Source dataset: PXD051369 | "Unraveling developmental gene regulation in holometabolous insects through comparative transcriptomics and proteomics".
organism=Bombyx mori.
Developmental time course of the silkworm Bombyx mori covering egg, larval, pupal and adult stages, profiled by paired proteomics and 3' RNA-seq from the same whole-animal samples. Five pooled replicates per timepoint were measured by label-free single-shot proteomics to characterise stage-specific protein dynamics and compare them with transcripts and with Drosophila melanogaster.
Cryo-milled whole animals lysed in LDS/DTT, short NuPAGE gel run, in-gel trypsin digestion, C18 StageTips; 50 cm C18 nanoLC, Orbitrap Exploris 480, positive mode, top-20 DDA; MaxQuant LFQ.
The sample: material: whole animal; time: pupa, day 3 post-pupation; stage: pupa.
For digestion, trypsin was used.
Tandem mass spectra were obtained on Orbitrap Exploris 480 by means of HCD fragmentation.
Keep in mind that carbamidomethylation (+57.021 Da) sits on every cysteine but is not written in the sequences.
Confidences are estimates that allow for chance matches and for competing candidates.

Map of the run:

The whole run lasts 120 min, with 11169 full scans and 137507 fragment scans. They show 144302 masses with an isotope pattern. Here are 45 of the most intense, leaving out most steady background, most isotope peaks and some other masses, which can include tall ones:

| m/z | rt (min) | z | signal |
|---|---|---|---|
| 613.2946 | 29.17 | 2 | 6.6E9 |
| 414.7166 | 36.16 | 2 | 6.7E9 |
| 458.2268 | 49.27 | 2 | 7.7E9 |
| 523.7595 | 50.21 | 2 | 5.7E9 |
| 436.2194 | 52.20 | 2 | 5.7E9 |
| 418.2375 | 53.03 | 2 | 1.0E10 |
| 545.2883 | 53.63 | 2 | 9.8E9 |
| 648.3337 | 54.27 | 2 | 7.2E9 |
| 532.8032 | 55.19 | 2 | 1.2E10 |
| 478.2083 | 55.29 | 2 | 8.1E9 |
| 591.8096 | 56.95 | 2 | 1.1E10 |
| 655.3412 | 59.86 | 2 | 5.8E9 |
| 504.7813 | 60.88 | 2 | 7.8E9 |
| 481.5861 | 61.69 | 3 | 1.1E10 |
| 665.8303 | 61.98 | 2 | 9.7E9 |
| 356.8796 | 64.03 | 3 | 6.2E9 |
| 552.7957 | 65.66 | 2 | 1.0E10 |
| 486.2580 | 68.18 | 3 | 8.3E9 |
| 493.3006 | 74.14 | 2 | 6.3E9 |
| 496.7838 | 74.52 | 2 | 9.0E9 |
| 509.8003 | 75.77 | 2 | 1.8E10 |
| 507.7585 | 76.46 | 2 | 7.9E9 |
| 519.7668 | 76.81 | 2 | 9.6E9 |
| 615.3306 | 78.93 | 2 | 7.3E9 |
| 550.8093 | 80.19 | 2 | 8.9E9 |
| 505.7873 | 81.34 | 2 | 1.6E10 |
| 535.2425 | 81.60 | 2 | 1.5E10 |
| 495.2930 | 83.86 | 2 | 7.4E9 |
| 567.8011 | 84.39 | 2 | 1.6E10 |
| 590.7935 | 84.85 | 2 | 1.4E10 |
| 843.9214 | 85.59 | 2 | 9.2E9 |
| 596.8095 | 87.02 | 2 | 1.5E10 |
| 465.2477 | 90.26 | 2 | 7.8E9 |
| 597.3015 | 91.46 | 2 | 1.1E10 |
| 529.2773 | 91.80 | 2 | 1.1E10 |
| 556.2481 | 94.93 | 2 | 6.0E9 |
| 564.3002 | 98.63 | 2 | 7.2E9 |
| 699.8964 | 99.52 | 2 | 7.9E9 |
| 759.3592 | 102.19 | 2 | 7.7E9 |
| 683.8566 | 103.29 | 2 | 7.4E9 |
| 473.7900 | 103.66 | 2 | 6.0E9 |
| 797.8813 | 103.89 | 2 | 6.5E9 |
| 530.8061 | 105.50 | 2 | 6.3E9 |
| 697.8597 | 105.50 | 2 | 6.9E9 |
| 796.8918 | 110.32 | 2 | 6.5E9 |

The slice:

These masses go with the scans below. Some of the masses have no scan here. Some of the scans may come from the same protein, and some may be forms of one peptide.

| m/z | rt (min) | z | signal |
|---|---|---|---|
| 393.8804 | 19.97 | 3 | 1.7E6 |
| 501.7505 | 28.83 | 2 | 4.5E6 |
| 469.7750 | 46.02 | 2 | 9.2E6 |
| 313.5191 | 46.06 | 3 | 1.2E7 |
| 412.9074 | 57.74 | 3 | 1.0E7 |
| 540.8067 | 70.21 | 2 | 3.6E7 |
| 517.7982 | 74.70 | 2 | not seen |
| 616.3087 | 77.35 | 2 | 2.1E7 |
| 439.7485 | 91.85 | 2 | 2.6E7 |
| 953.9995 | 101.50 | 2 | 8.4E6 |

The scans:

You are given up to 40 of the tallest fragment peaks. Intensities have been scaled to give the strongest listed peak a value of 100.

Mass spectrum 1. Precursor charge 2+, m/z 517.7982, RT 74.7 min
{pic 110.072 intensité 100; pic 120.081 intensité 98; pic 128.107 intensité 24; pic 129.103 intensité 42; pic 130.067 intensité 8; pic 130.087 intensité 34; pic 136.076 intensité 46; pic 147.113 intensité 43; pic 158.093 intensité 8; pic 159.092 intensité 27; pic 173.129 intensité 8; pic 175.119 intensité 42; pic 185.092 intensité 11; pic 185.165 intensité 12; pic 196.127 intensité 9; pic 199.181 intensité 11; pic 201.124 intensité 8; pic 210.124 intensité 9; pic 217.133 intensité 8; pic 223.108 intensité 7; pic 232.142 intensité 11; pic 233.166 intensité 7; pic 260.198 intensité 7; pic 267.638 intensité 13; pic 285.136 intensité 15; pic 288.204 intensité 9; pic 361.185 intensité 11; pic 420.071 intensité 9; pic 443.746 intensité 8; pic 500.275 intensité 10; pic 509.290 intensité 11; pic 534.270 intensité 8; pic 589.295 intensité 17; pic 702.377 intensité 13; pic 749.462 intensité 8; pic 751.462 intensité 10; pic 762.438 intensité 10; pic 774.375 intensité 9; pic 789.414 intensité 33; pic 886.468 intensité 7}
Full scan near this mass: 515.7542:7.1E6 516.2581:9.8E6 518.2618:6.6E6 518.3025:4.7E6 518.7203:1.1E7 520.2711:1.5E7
Ion assignments: {"y1 +R": 175.119, "y2 +L": 288.204, "y1-17": 158.093, "prec-17^2": 509.290, "internal-WVTF": 534.270, "immonium F": 120.081, "immonium W": 159.092}
Interpretation: RGWVTFLR
Reliability: high
Protein: Serrate RNA effector molecule homolog (A0A8R2QSQ1)

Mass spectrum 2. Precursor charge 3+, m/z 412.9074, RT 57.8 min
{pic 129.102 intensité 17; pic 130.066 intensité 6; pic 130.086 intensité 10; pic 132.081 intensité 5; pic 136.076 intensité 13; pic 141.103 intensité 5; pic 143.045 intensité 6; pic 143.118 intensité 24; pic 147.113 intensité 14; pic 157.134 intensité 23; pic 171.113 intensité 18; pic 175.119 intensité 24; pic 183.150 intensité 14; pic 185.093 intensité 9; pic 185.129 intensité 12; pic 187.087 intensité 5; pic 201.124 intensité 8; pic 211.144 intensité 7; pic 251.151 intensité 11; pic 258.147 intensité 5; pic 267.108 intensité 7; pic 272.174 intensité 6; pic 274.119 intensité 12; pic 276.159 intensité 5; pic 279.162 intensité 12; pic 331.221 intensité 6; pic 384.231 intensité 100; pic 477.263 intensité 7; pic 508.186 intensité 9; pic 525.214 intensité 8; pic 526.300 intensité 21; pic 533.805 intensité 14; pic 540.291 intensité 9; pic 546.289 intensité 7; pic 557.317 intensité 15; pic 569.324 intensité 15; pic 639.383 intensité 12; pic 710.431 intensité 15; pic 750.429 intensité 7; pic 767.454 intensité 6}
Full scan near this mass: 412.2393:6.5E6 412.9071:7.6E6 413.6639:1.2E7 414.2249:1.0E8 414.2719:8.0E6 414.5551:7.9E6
Ion assignments: {"y1 +R": 175.119, "y2 +R": 331.221, "y4 +PE": 557.317, "y4^2": 279.162, "y6 +PL": 767.454, "y6^2": 384.231, "y8^2 +AD": 477.263, "y9^2 +L": 533.805, "y10^2 +A": 569.324, "b2 +VA": 171.113, "y4-17": 540.291, "y6-17": 750.429, "a2": 143.118, "internal-AL-28": 157.134, "internal-PL-28": 183.150, "internal-AL": 185.129, "internal-PL": 211.144}
Interpretation: VALADPLPERR
Reliability: very high
Protein: Serrate RNA effector molecule homolog (A0A8R2QSQ1)

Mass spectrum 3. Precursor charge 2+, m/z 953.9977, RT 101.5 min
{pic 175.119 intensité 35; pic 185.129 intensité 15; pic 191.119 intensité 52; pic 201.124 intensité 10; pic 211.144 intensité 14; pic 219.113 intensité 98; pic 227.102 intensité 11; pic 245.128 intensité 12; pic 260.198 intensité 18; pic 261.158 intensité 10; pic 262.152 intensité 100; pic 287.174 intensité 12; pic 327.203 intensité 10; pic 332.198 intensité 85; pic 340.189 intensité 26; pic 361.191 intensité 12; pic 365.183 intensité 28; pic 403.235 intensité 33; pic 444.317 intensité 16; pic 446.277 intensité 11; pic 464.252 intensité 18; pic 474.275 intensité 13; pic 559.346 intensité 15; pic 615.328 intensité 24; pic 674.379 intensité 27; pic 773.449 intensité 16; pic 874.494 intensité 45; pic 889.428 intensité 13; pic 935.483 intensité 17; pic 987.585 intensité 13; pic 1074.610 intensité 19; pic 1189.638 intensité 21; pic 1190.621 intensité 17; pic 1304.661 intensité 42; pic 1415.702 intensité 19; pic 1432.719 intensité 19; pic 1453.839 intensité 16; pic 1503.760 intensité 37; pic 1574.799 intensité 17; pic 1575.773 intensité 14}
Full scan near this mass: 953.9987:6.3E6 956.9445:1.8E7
Ion assignments: {"y2 +LK": 260.198, "y4 +AI": 444.317, "y5 +D": 559.346, "y6 +D": 674.379, "y7 +V": 773.449, "y8 +T": 874.494, "y9 +I": 987.585, "y10 +S": 1074.610, "y11 +D": 1189.638, "y12 +D": 1304.661, "y13 +Q": 1432.719, "y14 +A": 1503.760, "y15 +A": 1574.799, "b2 +AF": 219.113, "b3 +L": 332.198, "b4 +A": 403.235, "b5 +A": 474.275, "y13-17": 1415.702, "a2": 191.119, "a5": 446.277, "internal-LA": 185.129, "internal-SI": 201.124}
Interpretation: AFLAAQDDSITVDDAILK picked at isotope +1
Reliability: very high
Protein: Serrate RNA effector molecule homolog (A0A8R2QSQ1)

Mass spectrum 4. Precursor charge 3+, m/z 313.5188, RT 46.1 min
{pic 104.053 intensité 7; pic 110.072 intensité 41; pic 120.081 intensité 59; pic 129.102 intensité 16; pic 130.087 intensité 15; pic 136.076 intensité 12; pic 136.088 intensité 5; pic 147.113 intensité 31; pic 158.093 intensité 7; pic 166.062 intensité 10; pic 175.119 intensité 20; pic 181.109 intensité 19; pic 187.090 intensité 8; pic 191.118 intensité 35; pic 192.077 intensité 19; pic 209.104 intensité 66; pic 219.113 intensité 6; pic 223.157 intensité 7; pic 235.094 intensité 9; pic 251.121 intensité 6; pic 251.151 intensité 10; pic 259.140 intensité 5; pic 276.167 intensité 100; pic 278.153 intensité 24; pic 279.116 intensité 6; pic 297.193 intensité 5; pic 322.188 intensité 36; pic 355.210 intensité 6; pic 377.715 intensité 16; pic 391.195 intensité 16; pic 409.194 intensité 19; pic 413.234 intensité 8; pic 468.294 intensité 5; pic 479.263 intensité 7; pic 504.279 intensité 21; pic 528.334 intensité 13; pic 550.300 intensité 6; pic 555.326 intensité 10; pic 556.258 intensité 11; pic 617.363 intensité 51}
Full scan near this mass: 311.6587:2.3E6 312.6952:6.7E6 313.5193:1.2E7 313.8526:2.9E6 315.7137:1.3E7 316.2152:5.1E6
Ion assignments: {"y1 +R": 175.119, "y2 +T": 276.167, "y3 +D": 391.195, "y4 +L": 504.279, "y5 +L": 617.363, "y6^2 +H": 377.715, "y7^2 +A": 413.234, "b3 +LAH": 322.188, "y1-17": 158.093, "y2-17": 259.140, "internal-AH-28": 181.109, "internal-AH": 209.104, "internal-HL-28": 223.157, "internal-HL": 251.151, "internal-HLLD": 479.263, "immonium H": 110.072}
Interpretation: LAHLLDTR
Reliability: very high
Protein: Serrate RNA effector molecule homolog (A0A8R2QSQ1)

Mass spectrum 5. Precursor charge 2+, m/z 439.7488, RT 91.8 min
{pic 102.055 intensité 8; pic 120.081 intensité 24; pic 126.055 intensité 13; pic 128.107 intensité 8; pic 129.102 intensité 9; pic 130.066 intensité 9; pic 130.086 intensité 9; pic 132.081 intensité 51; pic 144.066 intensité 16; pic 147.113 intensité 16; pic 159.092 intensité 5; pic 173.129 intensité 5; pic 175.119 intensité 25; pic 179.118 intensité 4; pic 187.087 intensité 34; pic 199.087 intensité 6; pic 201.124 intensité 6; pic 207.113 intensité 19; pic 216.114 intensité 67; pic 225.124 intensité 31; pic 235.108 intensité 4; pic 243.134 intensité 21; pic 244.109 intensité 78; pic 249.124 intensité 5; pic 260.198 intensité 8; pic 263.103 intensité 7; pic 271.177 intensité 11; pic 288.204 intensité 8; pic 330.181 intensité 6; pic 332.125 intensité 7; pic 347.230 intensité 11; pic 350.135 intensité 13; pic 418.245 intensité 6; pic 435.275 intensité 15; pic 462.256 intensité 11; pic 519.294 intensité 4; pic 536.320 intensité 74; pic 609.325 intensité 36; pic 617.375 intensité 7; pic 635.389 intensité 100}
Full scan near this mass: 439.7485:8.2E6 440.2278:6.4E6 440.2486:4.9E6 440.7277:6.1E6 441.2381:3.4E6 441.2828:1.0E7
Ion assignments: {"y1 +R": 175.119, "y2 +L": 288.204, "y3 +F": 435.275, "y4 +T": 536.320, "y5 +V": 635.389, "b2 +GW": 244.109, "y2-17": 271.177, "y3-17": 418.245, "y4-17": 519.294, "y5-18": 617.375, "a2": 216.114, "internal-VT-28": 173.129, "internal-VT": 201.124, "internal-TF": 249.124, "immonium F": 120.081, "immonium W": 159.092}
Interpretation: GWVTFLR
Reliability: very high
Protein: Serrate RNA effector molecule homolog (A0A8R2QSQ1)

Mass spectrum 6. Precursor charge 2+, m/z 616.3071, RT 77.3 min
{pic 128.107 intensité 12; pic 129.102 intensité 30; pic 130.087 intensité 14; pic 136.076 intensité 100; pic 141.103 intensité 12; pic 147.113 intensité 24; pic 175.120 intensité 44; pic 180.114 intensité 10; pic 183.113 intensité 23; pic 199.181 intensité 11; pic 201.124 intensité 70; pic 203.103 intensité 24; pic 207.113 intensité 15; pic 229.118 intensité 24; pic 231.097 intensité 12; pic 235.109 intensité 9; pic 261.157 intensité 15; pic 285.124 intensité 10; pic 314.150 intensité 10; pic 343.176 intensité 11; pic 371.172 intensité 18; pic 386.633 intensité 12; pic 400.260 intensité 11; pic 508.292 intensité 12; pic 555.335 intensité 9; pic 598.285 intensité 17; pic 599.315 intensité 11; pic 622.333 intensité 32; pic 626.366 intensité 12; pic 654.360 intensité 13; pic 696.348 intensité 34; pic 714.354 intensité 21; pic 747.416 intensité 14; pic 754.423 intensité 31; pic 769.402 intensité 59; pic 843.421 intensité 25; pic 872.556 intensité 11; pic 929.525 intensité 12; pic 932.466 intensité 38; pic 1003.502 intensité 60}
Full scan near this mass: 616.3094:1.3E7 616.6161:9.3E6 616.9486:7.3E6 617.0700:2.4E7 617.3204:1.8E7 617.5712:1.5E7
Ion assignments: {"y1 +R": 175.120, "y4 +AYV": 508.292, "y5 +N": 622.333, "y6 +F": 769.402, "y7 +Y": 932.466, "y8 +A": 1003.502, "b2 +EV": 229.118, "a2": 201.124, "internal-AY-28": 207.113, "internal-AY": 235.109, "immonium Y": 136.076}
Interpretation: EVAYFNAYVR
Reliability: very high
Protein: Serrate RNA effector molecule homolog (A0A8R2QSQ1)

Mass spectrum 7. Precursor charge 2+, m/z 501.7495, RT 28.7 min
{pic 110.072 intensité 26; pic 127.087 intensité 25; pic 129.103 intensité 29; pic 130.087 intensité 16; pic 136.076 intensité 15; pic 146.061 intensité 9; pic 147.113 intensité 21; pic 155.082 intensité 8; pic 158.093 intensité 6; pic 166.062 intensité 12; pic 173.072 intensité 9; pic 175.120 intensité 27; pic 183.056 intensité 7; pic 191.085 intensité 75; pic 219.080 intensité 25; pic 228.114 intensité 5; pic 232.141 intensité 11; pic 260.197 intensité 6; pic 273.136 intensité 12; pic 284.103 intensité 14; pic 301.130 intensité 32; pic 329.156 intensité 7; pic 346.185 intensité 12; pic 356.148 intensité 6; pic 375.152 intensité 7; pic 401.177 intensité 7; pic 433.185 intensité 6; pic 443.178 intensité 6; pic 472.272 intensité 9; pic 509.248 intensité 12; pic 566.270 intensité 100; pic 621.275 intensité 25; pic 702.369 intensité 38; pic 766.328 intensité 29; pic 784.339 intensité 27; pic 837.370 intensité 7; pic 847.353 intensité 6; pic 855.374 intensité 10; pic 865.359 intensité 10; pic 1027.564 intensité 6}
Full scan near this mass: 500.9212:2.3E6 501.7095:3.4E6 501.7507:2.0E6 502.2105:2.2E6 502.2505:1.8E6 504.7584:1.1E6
Ion assignments: {"y1 +K": 147.113, "y2 +I": 260.197, "y6": 702.369, "b2 +YH": 301.130, "y1-18": 129.103, "y1-17": 130.087, "a2": 273.136, "internal-PEE": 356.148, "internal-PEES": 443.178, "immonium H": 110.072, "immonium Y": 136.076}
Interpretation: YHPEESIK
Reliability: high
Protein: Serrate RNA effector molecule homolog (A0A8R2QSQ1)

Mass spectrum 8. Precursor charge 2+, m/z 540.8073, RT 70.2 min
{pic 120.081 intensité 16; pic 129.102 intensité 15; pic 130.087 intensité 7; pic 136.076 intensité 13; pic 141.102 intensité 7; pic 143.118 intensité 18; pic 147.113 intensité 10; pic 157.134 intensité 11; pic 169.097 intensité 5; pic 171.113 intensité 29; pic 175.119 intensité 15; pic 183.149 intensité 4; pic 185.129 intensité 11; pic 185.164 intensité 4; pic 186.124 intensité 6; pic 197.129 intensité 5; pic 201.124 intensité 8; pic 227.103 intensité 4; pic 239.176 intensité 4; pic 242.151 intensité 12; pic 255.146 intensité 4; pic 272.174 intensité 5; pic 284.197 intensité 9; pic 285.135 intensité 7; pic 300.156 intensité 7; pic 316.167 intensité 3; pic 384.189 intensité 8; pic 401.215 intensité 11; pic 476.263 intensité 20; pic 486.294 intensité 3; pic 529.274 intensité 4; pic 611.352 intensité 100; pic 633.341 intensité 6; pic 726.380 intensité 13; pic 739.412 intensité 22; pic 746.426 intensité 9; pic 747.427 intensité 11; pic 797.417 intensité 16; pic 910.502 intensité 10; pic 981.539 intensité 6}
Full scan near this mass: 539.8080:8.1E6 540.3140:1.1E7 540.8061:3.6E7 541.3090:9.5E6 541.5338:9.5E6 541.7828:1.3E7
Relative to scan 2, the neutral mass is about 156.10 Da lighter. The peaks in common include scan 2's b2 and y1. Moved by the same mass: scan 2's y4 to 401.215 (y3 here), y6 to 611.352 (y5 here).
Ion assignments: {"y1 +R": 175.119, "y3 +PE": 401.215, "y5 +PL": 611.352, "y6 +D": 726.380, "y7 +A": 797.417, "y8 +L": 910.502, "y9 +A": 981.539, "b2 +VA": 171.113, "b3 +L": 284.197, "y3-17": 384.189, "a2": 143.118, "internal-AL-28": 157.134, "internal-AL": 185.129, "internal-PE": 227.103, "internal-LAD": 300.156}
Interpretation: VALADPLPER
Reliability: very high
Protein: Serrate RNA effector molecule homolog (A0A8R2QSQ1)

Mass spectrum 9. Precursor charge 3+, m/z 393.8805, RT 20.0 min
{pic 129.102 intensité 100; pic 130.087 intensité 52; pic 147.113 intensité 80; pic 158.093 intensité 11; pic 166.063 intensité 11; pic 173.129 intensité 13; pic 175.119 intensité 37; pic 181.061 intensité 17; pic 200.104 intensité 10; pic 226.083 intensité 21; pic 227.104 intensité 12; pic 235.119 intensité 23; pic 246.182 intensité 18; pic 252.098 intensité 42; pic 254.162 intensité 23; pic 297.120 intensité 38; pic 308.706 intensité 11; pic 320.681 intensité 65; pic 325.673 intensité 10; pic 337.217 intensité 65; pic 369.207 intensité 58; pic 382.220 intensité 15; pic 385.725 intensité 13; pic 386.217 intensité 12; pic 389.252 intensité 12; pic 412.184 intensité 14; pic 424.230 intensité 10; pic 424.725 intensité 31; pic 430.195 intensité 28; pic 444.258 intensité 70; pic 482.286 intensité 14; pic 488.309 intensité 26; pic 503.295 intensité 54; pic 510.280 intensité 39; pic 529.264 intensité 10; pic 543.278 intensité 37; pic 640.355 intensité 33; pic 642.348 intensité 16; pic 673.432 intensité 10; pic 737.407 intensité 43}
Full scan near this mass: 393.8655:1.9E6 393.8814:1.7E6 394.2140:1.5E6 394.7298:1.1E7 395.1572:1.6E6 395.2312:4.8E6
Ion assignments: {"y1 +R": 175.119, "y4 +PAT": 444.258, "b2 +RP": 254.162, "b3 +Q": 382.220, "b4 +Q": 510.280, "y1-17": 158.093, "a4": 482.286}
Interpretation: RPQQPEPATR
Reliability: very high
Protein: Serrate RNA effector molecule homolog (A0A8R2QSQ1)
Apparently also in the isolation window: DGKEIVK, charge 2, m/z 394.73; its peaks: y1 147.113, y2 246.182, b4 430.195, y4 488.309, b5 543.278, b6 642.348

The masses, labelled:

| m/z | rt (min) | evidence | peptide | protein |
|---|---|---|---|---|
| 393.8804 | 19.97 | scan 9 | RPQQPEPATR | Serrate RNA effector molecule homolog (A0A8R2QSQ1) |
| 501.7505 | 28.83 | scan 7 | YHPEESIK | Serrate RNA effector molecule homolog (A0A8R2QSQ1) |
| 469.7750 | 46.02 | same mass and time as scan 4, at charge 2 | LAHLLDTR | Serrate RNA effector molecule homolog (A0A8R2QSQ1) |
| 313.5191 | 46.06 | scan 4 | LAHLLDTR | Serrate RNA effector molecule homolog (A0A8R2QSQ1) |
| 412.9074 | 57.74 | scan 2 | VALADPLPERR | Serrate RNA effector molecule homolog (A0A8R2QSQ1) |
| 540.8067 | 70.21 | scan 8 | VALADPLPER | Serrate RNA effector molecule homolog (A0A8R2QSQ1) |
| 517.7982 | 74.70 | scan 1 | RGWVTFLR | Serrate RNA effector molecule homolog (A0A8R2QSQ1) |
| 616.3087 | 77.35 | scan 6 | EVAYFNAYVR | Serrate RNA effector molecule homolog (A0A8R2QSQ1) |
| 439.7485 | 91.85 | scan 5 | GWVTFLR | Serrate RNA effector molecule homolog (A0A8R2QSQ1) |
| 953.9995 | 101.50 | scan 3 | AFLAAQDDSITVDDAILK picked at isotope +1 | Serrate RNA effector molecule homolog (A0A8R2QSQ1) |

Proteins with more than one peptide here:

- Scans 1, 2, 3, 4, 5, 6, 7, 8 and 9: 9 peptides of Serrate RNA effector molecule homolog (A0A8R2QSQ1). These scans cover residues 167-184, 214-221, 501-511, 515-522, 578-585, 793-802 and 806-815 of its 889 residues.